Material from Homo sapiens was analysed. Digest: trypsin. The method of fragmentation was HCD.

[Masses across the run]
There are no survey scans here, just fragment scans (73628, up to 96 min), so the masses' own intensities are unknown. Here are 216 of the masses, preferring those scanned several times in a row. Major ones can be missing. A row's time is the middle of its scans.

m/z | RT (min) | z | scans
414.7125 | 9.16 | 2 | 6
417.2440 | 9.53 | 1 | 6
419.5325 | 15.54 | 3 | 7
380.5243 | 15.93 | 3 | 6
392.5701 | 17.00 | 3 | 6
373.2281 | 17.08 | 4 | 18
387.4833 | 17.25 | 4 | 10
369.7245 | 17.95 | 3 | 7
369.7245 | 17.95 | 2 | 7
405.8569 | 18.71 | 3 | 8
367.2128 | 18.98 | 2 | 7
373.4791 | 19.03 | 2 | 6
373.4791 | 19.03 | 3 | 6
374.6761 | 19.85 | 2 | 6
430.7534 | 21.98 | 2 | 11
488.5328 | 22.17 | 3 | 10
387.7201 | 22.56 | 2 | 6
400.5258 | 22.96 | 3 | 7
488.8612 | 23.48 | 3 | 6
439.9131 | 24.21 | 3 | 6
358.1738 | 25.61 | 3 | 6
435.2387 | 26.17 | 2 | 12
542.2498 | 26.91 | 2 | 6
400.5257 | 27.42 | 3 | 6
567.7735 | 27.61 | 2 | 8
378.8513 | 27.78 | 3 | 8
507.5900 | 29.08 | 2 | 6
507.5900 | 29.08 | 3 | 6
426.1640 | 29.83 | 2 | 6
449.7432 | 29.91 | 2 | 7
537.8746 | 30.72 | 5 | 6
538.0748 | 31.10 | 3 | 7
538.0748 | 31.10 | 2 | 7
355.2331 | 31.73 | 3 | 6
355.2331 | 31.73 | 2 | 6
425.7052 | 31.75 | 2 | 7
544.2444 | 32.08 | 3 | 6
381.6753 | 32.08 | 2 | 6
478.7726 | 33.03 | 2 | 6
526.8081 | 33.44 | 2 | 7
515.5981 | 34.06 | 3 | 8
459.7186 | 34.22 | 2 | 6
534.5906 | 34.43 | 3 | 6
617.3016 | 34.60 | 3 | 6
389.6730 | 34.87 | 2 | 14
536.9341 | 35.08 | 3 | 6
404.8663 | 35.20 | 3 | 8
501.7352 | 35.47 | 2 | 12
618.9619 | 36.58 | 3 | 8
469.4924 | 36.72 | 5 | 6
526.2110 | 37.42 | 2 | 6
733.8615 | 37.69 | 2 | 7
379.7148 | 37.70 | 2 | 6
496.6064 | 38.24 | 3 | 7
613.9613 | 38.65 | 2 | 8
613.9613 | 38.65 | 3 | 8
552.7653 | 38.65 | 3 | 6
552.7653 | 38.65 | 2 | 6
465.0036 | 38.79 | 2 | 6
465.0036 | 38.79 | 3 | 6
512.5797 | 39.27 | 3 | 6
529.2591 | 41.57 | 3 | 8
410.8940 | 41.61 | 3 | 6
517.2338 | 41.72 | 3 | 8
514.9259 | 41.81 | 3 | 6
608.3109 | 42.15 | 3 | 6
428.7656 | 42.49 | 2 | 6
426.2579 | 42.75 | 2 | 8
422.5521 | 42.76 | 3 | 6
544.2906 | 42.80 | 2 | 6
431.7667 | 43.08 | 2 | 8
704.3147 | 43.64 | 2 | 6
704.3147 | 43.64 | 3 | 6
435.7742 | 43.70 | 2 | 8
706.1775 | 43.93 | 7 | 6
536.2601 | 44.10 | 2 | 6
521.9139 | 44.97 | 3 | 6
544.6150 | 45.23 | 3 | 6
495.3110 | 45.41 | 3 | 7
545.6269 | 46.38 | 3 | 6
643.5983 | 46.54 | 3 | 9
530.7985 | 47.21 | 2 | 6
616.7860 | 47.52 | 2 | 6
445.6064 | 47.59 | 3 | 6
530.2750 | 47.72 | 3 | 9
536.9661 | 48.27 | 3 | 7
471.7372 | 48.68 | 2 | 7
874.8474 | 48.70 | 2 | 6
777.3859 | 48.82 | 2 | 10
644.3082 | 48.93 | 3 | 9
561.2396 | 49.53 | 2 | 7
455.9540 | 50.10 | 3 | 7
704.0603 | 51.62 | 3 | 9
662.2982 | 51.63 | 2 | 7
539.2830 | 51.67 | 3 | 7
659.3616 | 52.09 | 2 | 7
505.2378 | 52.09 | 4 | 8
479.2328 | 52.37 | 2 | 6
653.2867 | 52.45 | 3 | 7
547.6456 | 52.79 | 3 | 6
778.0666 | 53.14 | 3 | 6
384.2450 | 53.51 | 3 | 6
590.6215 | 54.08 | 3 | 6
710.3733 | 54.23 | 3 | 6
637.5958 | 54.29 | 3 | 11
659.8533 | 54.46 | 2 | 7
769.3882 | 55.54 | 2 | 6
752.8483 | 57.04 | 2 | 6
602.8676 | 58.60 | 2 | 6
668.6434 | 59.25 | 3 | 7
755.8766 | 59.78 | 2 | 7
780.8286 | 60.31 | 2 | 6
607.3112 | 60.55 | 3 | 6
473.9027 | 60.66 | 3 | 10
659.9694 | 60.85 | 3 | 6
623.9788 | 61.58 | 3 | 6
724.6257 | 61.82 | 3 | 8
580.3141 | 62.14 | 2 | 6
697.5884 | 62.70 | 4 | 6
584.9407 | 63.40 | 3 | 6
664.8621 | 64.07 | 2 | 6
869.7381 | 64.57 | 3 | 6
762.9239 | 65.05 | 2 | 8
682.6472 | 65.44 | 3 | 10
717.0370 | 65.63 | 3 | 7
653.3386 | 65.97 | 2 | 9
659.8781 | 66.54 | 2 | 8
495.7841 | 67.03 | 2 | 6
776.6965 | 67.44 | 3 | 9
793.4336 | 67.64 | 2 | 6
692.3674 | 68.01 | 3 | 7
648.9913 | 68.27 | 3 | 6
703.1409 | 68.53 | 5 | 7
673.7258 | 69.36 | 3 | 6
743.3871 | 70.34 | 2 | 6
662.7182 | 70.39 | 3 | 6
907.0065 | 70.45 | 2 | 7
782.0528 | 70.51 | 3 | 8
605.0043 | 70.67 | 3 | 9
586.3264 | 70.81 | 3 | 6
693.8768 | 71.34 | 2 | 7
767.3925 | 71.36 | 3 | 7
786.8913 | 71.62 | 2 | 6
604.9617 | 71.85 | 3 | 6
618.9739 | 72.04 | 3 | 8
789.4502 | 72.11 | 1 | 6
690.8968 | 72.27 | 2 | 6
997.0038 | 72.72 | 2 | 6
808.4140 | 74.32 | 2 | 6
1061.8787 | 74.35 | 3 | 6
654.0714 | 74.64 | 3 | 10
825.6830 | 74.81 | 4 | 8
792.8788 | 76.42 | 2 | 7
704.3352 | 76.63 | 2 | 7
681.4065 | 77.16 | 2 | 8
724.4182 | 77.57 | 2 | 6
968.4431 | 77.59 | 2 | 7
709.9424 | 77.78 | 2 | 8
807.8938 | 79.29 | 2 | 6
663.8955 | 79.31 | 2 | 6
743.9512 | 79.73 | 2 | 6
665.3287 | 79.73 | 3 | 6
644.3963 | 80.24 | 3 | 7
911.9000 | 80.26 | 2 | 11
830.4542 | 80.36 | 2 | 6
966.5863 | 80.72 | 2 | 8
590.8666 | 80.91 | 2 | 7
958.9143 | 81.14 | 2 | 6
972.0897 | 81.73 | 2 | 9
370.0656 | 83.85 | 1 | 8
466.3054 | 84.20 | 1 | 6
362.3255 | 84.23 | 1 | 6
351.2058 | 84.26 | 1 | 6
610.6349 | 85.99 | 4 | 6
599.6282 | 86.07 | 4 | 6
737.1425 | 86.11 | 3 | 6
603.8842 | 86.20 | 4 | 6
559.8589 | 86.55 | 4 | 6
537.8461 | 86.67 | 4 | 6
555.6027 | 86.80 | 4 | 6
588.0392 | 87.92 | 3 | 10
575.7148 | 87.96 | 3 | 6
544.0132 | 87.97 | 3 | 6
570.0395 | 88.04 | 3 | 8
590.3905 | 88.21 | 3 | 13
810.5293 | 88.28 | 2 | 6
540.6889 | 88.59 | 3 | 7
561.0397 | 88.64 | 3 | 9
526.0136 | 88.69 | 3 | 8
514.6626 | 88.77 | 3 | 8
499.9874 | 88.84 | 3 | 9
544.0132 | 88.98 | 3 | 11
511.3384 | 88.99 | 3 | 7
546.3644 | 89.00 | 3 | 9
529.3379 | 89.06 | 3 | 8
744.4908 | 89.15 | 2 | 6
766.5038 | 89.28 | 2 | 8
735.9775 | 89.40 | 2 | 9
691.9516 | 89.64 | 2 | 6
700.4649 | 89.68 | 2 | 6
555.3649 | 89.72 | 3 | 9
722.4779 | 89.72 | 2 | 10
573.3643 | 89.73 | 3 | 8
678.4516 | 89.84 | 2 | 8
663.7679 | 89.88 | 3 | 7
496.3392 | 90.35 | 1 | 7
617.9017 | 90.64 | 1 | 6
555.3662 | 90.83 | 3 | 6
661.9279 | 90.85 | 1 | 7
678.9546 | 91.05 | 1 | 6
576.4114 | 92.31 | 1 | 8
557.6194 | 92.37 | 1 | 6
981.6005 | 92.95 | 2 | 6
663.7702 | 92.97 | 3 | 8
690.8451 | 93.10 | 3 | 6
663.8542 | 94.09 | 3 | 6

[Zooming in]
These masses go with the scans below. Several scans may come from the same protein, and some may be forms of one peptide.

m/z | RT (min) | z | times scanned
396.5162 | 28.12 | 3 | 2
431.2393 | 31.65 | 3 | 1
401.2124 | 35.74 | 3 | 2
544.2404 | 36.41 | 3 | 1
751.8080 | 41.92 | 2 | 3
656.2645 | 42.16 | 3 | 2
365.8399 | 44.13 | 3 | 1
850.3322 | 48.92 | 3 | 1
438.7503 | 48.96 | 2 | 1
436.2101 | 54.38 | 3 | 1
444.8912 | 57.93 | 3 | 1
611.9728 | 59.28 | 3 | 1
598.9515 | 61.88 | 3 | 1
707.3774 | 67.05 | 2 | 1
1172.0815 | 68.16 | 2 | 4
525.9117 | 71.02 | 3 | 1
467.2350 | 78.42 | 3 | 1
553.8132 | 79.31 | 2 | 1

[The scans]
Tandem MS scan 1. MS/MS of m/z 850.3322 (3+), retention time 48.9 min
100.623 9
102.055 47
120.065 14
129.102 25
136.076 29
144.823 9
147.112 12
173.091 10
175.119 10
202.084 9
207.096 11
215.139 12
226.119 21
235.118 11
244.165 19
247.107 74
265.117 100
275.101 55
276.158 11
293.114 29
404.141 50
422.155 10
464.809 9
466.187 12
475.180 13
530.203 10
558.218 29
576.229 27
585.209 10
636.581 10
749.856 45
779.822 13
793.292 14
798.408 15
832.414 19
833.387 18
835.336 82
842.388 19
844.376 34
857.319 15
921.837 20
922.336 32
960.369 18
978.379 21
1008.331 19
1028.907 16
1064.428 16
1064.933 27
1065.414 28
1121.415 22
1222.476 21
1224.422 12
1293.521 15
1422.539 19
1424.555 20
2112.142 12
Interpretation: EYEATLEEC(cam)C(cam)AKDDPHAC(cam)YST
Match confidence: 0.99
Next best: n/a
Fragment ions:
120.065 y1
207.096 y2
835.336 y7
1424.555 y12
857.319 y14++
921.837 y15++
978.379 y16++
1028.907 y17++
1064.428 y18++
293.114 b2
422.155 b3
275.101 b2-H2O
404.141 b3-H2O
475.180 b4-H2O
576.229 b5-H2O
102.055 a1
265.117 a2
173.091 internal AT
215.139 internal TL
235.118 internal PH
466.187 internal PHAC(cam)
136.076 immonium Y
922.336 y15++ 13C
1064.933 y18++ 13C

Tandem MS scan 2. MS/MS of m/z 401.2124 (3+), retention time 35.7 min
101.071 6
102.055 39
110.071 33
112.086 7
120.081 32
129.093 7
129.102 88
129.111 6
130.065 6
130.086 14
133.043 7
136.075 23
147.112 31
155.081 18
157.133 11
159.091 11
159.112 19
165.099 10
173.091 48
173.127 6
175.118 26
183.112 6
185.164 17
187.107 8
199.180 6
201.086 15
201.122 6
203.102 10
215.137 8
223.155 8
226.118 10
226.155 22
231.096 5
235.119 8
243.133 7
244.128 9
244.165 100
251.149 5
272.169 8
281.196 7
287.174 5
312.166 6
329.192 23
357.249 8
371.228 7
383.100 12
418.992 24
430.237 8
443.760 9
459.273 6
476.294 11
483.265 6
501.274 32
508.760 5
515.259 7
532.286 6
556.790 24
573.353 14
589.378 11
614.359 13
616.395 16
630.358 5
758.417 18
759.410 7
Interpretation: AEDKGAC(cam)LLPK
Match confidence: 0.99
Next best: n/a
Fragment ions:
147.112 y1
244.165 y2
357.249 y3
630.358 y5
758.417 y7
443.760 y8++
501.274 y9++
201.086 b2
129.102 y1-H2O
130.086 y1-NH3
226.155 y2-H2O
556.790 y10-H2O++
173.091 a2
102.055 immonium E
133.043 immonium C(cam)

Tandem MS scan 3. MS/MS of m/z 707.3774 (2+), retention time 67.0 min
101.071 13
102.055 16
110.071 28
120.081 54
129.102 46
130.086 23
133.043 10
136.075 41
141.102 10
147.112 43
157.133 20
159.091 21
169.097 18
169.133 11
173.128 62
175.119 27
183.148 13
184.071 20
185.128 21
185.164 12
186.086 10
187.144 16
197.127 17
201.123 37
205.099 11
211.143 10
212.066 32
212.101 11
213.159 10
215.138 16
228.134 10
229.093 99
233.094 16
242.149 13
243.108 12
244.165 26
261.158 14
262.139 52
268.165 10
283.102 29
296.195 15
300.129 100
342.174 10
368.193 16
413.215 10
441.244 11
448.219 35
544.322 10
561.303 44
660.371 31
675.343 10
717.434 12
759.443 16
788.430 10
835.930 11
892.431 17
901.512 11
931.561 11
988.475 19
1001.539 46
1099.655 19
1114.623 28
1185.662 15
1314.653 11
Interpretation: NNALNQVVLWDK
Match confidence: 0.99
Next best: n/a
Fragment ions:
147.112 y1
262.139 y2
448.219 y3
561.303 y4
660.371 y5
759.443 y6
1001.539 y8
1114.623 y9
1185.662 y10
229.093 b2
300.129 b3
413.215 b4
129.102 y1-H2O
130.086 y1-NH3
212.066 b2-NH3
283.102 b3-NH3
157.133 internal AL-CO
185.128 internal AL
185.164 internal VL-CO
186.086 internal NA
213.159 internal VL
228.134 internal LN
243.108 internal NQ
342.174 internal NQV
441.244 internal NQVV
101.071 immonium Q
159.091 immonium W

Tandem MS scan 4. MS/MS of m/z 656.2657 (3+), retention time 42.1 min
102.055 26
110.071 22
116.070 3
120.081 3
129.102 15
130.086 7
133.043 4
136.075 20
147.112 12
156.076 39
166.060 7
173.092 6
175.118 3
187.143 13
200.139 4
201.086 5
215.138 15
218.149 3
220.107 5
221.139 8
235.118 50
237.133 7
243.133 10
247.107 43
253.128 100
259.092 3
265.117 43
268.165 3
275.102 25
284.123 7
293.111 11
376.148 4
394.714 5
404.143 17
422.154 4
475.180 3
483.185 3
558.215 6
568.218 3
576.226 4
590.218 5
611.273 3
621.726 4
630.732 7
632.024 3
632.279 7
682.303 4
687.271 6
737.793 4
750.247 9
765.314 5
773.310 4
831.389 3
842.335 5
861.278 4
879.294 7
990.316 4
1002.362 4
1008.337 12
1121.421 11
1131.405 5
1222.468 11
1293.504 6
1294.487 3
Compared with scan 1, the neutral mass is about 582.20 Da lighter. Recurring here: scan 1's b2 and b3. Moved by the same mass, divided by the ion's charge: scan 1's y15++ to 630.732 (y10++ here), y16++ to 687.271 (y11++ here), y17++ to 737.793 (y12++ here), y18++ to 773.310 (y13++ here).
Interpretation: EYEATLEEC(cam)C(cam)AKDDPH
Match confidence: 0.99
Next best: n/a
Fragment ions:
156.076 y1
253.128 y2
483.185 y4
611.273 y5
682.303 y6
842.335 y7
1002.362 y8
1131.405 y9
630.732 y10++
687.271 y11++
737.793 y12++
773.310 y13++
293.111 b2
422.154 b3
235.118 y2-H2O
621.726 y10-H2O++
275.102 b2-H2O
404.143 b3-H2O
475.180 b4-H2O
576.226 b5-H2O
102.055 a1
265.117 a2
173.092 internal AT
187.143 internal TL-CO
200.139 internal AK
201.086 internal EA
215.138 internal TL
243.133 internal LE
259.092 internal EE
110.071 immonium H
133.043 immonium C(cam)
136.075 immonium Y

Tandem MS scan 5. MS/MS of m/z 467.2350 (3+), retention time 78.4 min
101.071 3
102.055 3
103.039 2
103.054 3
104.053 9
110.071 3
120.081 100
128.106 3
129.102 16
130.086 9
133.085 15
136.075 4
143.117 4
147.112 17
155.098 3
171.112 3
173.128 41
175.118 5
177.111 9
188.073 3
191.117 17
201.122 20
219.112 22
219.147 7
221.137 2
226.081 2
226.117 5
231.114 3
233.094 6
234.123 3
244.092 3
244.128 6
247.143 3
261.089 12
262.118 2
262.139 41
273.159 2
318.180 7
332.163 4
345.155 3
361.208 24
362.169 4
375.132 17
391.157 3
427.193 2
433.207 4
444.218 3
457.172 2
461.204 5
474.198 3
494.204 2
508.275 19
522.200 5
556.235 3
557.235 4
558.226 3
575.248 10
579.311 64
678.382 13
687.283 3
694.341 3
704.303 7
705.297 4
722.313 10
Interpretation: TVMENFVAFVDK
Match confidence: 0.99
Next best: n/a
Fragment ions:
147.112 y1
262.139 y2
361.208 y3
508.275 y4
579.311 y5
678.382 y6
201.122 b2
332.163 b3
461.204 b4
575.248 b5
722.313 b6
129.102 y1-H2O
130.086 y1-NH3
244.128 y2-H2O
557.235 b5-H2O
558.226 b5-NH3
704.303 b6-H2O
173.128 a2
433.207 a4
143.117 internal VA-CO
171.112 internal VA
191.117 internal AF-CO
219.112 internal AF
219.147 internal FV-CO
226.081 internal EN-H2O
231.114 internal VM
233.094 internal ME-CO
234.123 internal NF-CO
244.092 internal EN
247.143 internal FV
261.089 internal ME
262.118 internal NF
318.180 internal FVA
362.169 internal FVD
375.132 internal MEN
391.157 internal ENF
474.198 internal VMEN
522.200 internal MENF
102.055 immonium E
104.053 immonium M
120.081 immonium F

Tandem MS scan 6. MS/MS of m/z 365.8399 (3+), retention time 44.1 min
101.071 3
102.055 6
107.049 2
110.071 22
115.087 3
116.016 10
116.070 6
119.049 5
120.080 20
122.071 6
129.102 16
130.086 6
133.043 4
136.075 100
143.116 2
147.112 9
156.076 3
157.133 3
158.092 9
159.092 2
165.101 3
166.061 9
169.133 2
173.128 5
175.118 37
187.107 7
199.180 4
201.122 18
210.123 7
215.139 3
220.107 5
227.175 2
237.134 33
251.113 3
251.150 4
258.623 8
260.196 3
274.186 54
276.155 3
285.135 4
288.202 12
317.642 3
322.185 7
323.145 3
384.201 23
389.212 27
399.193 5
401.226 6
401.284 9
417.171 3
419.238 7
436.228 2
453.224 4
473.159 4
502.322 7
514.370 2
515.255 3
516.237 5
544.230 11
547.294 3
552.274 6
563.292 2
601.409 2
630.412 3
Interpretation: VHFC(cam)YDVR
Match confidence: 0.99
Next best: n/a
Fragment ions:
175.118 y1
274.186 y2
389.212 y3
552.274 y4
237.134 b2
384.201 b3
544.230 b4
158.092 y1-NH3
516.237 a4
285.135 internal HF
110.071 immonium H
120.080 immonium F
133.043 immonium C(cam)
136.075 immonium Y

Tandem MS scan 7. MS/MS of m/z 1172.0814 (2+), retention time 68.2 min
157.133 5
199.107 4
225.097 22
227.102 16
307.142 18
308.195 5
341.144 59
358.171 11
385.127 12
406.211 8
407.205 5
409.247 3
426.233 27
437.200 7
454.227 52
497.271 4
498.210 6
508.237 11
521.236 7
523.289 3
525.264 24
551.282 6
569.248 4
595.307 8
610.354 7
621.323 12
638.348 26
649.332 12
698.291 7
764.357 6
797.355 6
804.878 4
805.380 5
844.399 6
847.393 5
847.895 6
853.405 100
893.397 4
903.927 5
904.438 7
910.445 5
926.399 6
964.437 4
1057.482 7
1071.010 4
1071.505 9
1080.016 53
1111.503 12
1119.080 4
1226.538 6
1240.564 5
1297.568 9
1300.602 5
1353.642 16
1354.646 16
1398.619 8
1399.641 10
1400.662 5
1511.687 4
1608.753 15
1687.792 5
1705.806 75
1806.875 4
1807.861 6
Interpretation: AIPENLPPLTADFAEDKDVC(cam)K
Match confidence: 0.99
Next best: n/a
Fragment ions:
307.142 y2
406.211 y3
521.236 y4
649.332 y5
764.357 y6
893.397 y7
964.437 y8
1111.503 y9
1226.538 y10
1297.568 y11
1398.619 y12
1511.687 y13
1608.753 y14
804.878 y14++
1705.806 y15
853.405 y15++
1080.016 y19++
525.264 b5
638.348 b6
1687.792 y15-H2O
844.399 y15-H2O++
1071.010 y19-H2O++
1071.505 y19-NH3++
508.237 b5-NH3
621.323 b6-NH3
157.133 a2
497.271 a5
610.354 a6
199.107 internal PE-CO
227.102 internal PE
308.195 internal LPP
341.144 internal PEN
454.227 internal IPEN
551.282 internal PENLP
595.307 internal PPLTAD
805.380 y14++ 13C

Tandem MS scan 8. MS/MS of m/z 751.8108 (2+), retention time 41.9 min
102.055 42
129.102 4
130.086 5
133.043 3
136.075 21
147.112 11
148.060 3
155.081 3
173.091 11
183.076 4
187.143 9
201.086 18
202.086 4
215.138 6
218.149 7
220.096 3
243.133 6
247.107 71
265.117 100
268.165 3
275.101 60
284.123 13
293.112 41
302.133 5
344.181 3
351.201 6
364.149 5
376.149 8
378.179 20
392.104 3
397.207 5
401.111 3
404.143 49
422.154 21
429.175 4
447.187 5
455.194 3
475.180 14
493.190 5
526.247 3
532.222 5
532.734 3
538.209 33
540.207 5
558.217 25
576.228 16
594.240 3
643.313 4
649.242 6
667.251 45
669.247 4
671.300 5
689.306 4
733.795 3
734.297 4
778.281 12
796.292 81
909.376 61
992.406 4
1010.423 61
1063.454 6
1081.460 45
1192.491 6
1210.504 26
Relative to scan 4, this peptide measures about 464.17 Da lighter. The peaks in common include that scan's b2 and b3. Shifted by that mass, divided by the ion's charge: scan 4's y9 to 667.251 (y5 here), y11++ to 455.194 (y7++ here).
Interpretation: EYEATLEEC(cam)C(cam)AK
Match confidence: 0.99
Next best: n/a
Fragment ions:
147.112 y1
218.149 y2
378.179 y3
538.209 y4
667.251 y5
796.292 y6
909.376 y7
455.194 y7++
1010.423 y8
1081.460 y9
1210.504 y10
293.112 b2
422.154 b3
493.190 b4
594.240 b5
129.102 y1-H2O
130.086 y1-NH3
649.242 y5-H2O
778.281 y6-H2O
992.406 y8-H2O
1063.454 y9-H2O
1192.491 y10-H2O
275.101 b2-H2O
404.143 b3-H2O
475.180 b4-H2O
576.228 b5-H2O
689.306 b6-H2O
102.055 a1
265.117 a2
155.081 internal AT-H2O
173.091 internal AT
183.076 internal EA-H2O
187.143 internal TL-CO
201.086 internal EA
215.138 internal TL
243.133 internal LE
284.123 internal EAT-H2O
302.133 internal EAT
344.181 internal TLE
364.149 internal YEA
392.104 internal C(cam)C(cam)A
133.043 immonium C(cam)
136.075 immonium Y

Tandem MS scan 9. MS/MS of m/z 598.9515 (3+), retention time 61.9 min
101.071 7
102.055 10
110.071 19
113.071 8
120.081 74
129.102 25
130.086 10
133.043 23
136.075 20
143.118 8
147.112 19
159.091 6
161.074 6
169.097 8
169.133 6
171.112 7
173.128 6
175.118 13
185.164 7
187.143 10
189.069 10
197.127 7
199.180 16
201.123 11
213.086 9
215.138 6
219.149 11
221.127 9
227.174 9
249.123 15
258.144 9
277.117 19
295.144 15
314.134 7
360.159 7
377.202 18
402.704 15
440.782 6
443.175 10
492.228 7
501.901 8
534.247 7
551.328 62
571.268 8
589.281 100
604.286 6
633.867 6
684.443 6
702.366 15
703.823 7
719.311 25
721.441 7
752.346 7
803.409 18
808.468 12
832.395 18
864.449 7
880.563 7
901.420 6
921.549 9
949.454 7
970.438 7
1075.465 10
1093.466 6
Interpretation: FTFHADIC(cam)TLPDTEK
Match confidence: 0.99
Next best: n/a
Fragment ions:
147.112 y1
377.202 y3
492.228 y4
589.281 y5
295.144 y5++
702.366 y6
803.409 y7
249.123 b2
604.286 b5
719.311 b6
360.159 b6++
832.395 b7
1093.466 b9
129.102 y1-H2O
130.086 y1-NH3
258.144 y2-H2O
571.268 y5-H2O
1075.465 b9-H2O
221.127 a2
187.143 internal TL-CO
197.127 internal TL-H2O
213.086 internal PD
215.138 internal TL
314.134 internal PDT
443.175 internal PDTE
102.055 immonium E
110.071 immonium H
120.081 immonium F
133.043 immonium C(cam)

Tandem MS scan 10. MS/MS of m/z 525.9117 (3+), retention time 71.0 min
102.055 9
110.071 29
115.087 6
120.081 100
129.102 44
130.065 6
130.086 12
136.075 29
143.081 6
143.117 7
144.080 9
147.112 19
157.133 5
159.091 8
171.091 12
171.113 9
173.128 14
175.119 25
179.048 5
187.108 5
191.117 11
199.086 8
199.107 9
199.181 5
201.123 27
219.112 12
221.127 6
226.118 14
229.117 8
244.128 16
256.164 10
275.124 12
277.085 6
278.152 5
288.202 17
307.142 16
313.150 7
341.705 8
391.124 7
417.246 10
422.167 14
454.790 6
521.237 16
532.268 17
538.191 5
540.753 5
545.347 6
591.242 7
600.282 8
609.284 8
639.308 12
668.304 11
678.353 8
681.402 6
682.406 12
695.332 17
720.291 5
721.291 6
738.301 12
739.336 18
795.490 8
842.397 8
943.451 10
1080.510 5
Interpretation: TVM(ox)ENFVAFVDKC(cam)
Match confidence: 0.99
Next best: n/a
Fragment ions:
179.048 y1
307.142 y2
422.167 y3
521.237 y4
668.304 y5
739.336 y6
201.123 b2
591.242 b5
173.128 a2
391.124 internal M(ox)EN
417.246 internal VAFV
538.191 internal M(ox)ENF
102.055 immonium E
120.081 immonium F

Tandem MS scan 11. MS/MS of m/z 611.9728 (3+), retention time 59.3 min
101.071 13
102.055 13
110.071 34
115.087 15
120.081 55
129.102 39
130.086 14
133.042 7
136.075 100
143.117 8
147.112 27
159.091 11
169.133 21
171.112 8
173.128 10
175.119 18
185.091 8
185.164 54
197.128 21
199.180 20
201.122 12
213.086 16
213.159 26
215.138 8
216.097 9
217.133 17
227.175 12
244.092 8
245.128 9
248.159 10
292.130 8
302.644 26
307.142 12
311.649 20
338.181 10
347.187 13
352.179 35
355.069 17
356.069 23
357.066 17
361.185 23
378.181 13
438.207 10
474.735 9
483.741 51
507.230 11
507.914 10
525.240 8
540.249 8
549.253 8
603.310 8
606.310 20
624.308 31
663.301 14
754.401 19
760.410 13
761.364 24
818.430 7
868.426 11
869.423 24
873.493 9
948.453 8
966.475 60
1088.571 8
Interpretation: GSGHVSVPFPDTYEITK
Match confidence: 0.99
Next best: n/a
Fragment ions:
147.112 y1
248.159 y2
754.401 y6
869.423 y7
966.475 y8
483.741 y8++
438.207 b5
525.240 b6
624.308 b7
361.185 b8++
868.426 b9
129.102 y1-H2O
130.086 y1-NH3
474.735 y8-H2O++
507.230 b6-H2O
352.179 b8-H2O++
169.133 internal VP-CO
185.091 internal PD-CO
197.128 internal VP
213.086 internal PD
215.138 internal IT
217.133 internal PF-CO
245.128 internal PF
102.055 immonium E
110.071 immonium H
120.081 immonium F
136.075 immonium Y

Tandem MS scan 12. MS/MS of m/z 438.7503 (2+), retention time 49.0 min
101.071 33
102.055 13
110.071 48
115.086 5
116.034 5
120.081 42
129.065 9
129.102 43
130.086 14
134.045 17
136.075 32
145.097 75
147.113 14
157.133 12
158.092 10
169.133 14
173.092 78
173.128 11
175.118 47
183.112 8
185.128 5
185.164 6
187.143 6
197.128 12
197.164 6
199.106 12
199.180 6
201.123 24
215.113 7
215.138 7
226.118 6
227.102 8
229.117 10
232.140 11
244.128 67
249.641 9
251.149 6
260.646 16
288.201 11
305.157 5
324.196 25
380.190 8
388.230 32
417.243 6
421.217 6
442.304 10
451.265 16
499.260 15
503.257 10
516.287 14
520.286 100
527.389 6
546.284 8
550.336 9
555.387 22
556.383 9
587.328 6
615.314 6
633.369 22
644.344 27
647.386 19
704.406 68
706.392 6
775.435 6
Interpretation: TAALPTFR
Match confidence: 0.99
Next best: n/a
Fragment ions:
175.118 y1
520.286 y4
260.646 y4++
633.369 y5
704.406 y6
173.092 b2
244.128 b3
158.092 y1-NH3
305.157 y2-NH3
503.257 y4-NH3
226.118 b3-H2O
145.097 a2
157.133 internal AL-CO
185.128 internal AL
199.106 internal PT
120.081 immonium F
Apparently also in the isolation window: KTLVLIGAQGVGR [z=3] - y2 232.140, y4 388.230, b4 442.304, y5 516.287, b5 555.387, y7 644.344

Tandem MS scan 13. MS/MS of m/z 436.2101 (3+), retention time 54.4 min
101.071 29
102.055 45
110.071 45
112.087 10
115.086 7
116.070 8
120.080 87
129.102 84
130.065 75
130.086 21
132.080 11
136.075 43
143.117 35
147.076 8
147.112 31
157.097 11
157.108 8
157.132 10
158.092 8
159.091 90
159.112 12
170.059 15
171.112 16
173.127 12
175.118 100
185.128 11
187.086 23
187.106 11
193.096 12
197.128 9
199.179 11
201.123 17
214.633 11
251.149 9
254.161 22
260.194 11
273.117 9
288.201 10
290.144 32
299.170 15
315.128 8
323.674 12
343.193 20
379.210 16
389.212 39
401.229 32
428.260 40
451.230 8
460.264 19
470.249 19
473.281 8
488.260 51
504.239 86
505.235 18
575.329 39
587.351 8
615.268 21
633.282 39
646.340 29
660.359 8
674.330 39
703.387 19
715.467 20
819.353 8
Interpretation: RPFSWEDVDR
Match confidence: 0.99
Next best: n/a
Fragment ions:
175.118 y1
290.144 y2
389.212 y3
504.239 y4
633.282 y5
819.353 y6
254.161 b2
401.229 b3
488.260 b4
674.330 b5
157.108 y1-H2O
158.092 y1-NH3
273.117 y2-NH3
615.268 y5-H2O
470.249 b4-H2O
460.264 a4
646.340 a5
102.055 immonium E
112.087 immonium R-NH3
120.080 immonium F
159.091 immonium W

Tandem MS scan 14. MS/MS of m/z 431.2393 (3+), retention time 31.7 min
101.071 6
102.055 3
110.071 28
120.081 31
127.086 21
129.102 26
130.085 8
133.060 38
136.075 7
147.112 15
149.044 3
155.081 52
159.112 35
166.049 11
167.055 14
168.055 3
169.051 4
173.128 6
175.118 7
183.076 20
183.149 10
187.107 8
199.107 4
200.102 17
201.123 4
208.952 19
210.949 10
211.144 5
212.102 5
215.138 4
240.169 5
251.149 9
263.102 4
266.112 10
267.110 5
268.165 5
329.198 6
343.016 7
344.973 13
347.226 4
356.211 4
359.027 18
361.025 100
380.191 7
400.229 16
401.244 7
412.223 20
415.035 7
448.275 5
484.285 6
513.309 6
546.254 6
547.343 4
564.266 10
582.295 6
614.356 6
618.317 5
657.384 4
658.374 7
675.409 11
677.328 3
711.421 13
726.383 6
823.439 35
Interpretation: KSDLHPTLPAGR
Match confidence: 0.65
Next best: n/a
Fragment ions:
175.118 y1
400.229 y4
513.309 y5
614.356 y6
711.421 y7
356.211 y7++
199.107 b2-NH3
110.071 immonium H

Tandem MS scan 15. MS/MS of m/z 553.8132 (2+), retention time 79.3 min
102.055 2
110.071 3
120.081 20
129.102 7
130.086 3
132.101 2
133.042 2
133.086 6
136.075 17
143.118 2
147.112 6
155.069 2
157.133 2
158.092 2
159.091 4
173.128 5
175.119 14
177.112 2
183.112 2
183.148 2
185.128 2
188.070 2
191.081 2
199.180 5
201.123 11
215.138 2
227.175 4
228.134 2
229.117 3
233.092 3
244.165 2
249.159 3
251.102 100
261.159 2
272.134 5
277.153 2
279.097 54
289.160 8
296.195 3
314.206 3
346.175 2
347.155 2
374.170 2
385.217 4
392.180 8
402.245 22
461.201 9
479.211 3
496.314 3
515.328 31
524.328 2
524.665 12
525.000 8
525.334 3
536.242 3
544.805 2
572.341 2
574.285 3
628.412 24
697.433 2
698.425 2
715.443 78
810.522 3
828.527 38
Interpretation: DYLSLILNR
Match confidence: 0.99
Next best: n/a
Fragment ions:
175.119 y1
289.160 y2
402.245 y3
515.328 y4
628.412 y5
715.443 y6
828.527 y7
279.097 b2
392.180 b3
479.211 b4
158.092 y1-NH3
272.134 y2-NH3
385.217 y3-NH3
697.433 y6-H2O
810.522 y7-H2O
374.170 b3-H2O
461.201 b4-H2O
574.285 b5-H2O
251.102 a2
544.805 p-H2O++
173.128 internal LS-CO
183.112 internal LS-H2O
199.180 internal LI-CO
201.123 internal LS
227.175 internal LI
228.134 internal LN
249.159 internal YL-CO
277.153 internal YL
296.195 internal LSL-H2O
314.206 internal LSL
136.075 immonium Y

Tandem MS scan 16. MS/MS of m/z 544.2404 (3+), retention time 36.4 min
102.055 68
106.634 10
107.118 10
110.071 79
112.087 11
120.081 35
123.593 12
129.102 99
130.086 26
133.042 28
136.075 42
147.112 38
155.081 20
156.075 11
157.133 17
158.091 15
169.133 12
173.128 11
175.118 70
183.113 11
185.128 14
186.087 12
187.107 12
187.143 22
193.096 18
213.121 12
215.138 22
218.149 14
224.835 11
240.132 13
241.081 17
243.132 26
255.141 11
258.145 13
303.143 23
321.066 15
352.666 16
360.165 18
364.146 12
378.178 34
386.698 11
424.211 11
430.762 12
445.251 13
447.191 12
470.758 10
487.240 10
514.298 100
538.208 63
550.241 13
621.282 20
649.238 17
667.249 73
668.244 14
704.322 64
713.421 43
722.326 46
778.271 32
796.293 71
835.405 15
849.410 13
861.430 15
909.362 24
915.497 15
Relative to scan 8, this peptide measures about 128.09 Da heavier. The peaks in common include scan 8's y1, y2, y3, y4, y5, y6 and y7. Moved by the same mass: scan 8's b3 to 550.241 (b4 here), b4 to 621.282 (b5 here), b5 to 722.326 (b6 here).
Interpretation: KEYEATLEEC(cam)C(cam)AK
Match confidence: 0.99
Next best: n/a
Fragment ions:
147.112 y1
218.149 y2
378.178 y3
538.208 y4
667.249 y5
796.293 y6
909.362 y7
258.145 b2
550.241 b4
621.282 b5
722.326 b6
835.405 b7
129.102 y1-H2O
130.086 y1-NH3
360.165 y3-H2O
649.238 y5-H2O
778.271 y6-H2O
240.132 b2-H2O
704.322 b6-H2O
352.666 b6-H2O++
364.146 internal YEA
102.055 immonium E
133.042 immonium C(cam)
136.075 immonium Y

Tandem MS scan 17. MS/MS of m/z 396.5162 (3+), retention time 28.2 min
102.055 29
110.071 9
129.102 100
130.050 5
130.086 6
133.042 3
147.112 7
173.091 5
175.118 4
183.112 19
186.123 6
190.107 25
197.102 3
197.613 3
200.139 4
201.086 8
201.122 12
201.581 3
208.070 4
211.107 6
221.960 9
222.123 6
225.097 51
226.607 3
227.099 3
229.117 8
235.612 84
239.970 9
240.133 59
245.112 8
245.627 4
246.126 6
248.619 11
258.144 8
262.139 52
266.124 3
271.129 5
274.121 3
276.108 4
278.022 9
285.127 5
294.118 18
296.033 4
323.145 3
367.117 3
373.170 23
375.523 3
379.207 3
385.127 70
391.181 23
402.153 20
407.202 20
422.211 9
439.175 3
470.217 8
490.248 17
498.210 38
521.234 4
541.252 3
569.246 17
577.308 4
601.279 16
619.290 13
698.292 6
Interpretation: SHC(cam)IAEVEKD
Match confidence: 0.99
Next best: n/a
Fragment ions:
262.139 y2
391.181 y3
490.248 y4
245.627 y4++
619.290 y5
225.097 b2
385.127 b3
498.210 b4
569.246 b5
285.127 b5++
698.292 b6
245.112 y2-NH3
373.170 y3-H2O
601.279 y5-H2O
367.117 b3-H2O
197.102 a2
470.217 a4
541.252 a5
102.055 immonium E
110.071 immonium H
133.042 immonium C(cam)

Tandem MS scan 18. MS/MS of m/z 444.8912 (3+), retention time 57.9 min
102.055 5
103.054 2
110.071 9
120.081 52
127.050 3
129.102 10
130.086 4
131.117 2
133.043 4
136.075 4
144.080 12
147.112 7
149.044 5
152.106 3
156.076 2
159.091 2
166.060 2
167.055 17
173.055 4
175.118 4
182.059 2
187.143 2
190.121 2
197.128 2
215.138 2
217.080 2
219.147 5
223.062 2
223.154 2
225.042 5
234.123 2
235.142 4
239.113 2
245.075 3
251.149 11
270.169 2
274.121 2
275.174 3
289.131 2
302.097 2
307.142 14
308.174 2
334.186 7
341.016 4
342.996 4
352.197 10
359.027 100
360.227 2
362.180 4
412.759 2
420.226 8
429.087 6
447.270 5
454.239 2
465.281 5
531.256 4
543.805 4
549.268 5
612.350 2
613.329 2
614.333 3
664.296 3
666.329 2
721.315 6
Interpretation: LHTLFGDELC(cam)K
Match confidence: 0.99
Next best: n/a
Fragment ions:
147.112 y1
307.142 y2
420.226 y3
549.268 y4
664.296 y5
721.315 y6
251.149 b2
352.197 b3
465.281 b4
612.350 b5
129.102 y1-H2O
130.086 y1-NH3
289.131 y2-H2O
531.256 y4-H2O
334.186 b3-H2O
447.270 b4-H2O
223.154 a2
302.097 internal GDE
102.055 immonium E
110.071 immonium H
120.081 immonium F
133.043 immonium C(cam)

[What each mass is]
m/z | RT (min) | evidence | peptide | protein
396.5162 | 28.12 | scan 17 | SHC(cam)IAEVEKD | ALB of Bos taurus, a contaminant
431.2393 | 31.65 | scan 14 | KSDLHPTLPAGR (uncertain) | TMEM30A, if the peptide is right
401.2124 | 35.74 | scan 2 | AEDKGAC(cam)LLPK | ALB of Bos taurus, a contaminant
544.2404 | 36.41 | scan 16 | KEYEATLEEC(cam)C(cam)AK | ALB of Bos taurus, a contaminant
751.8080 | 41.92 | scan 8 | EYEATLEEC(cam)C(cam)AK | ALB of Bos taurus, a contaminant
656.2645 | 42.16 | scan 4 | EYEATLEEC(cam)C(cam)AKDDPH | ALB of Bos taurus, a contaminant
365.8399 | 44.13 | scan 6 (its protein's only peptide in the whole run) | VHFC(cam)YDVR | TMEM63C (rests on one peptide)
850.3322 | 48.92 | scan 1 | EYEATLEEC(cam)C(cam)AKDDPHAC(cam)YST | ALB of Bos taurus, a contaminant
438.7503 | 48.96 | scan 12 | TAALPTFR | TMEM30A (or a close relative)
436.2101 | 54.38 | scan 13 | RPFSWEDVDR | BRD1
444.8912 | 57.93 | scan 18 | LHTLFGDELC(cam)K | ALB of Bos taurus, a contaminant
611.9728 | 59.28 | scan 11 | GSGHVSVPFPDTYEITK | SPCS3
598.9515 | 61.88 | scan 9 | FTFHADIC(cam)TLPDTEK | ALB of Bos taurus, a contaminant
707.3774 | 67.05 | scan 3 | NNALNQVVLWDK | SPCS3
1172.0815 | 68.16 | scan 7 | AIPENLPPLTADFAEDKDVC(cam)K | ALB of Bos taurus, a contaminant
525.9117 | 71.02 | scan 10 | TVM(ox)ENFVAFVDKC(cam) | ALB of Bos taurus, a contaminant
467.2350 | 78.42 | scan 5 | TVMENFVAFVDK | ALB of Bos taurus, a contaminant
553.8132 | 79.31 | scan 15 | DYLSLILNR | ALB of Bos taurus, a contaminant

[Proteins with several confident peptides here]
- Scans 1, 2, 4, 5, 7, 8, 9, 10, 15, 16, 17 and 18: 12 peptides of Albumin (ALB, P02769, Bos taurus), a common contaminant. These scans cover residues 90-100, 194-204, 310-340, 374-395, 474-482, 530-544 and 569-581 of its 607 residues.
- Scans 3 and 11: 2 peptides of Signal peptidase complex subunit 3 (SPCS3, P61009). These scans cover residues 97-108 and 162-178 of its 180 residues.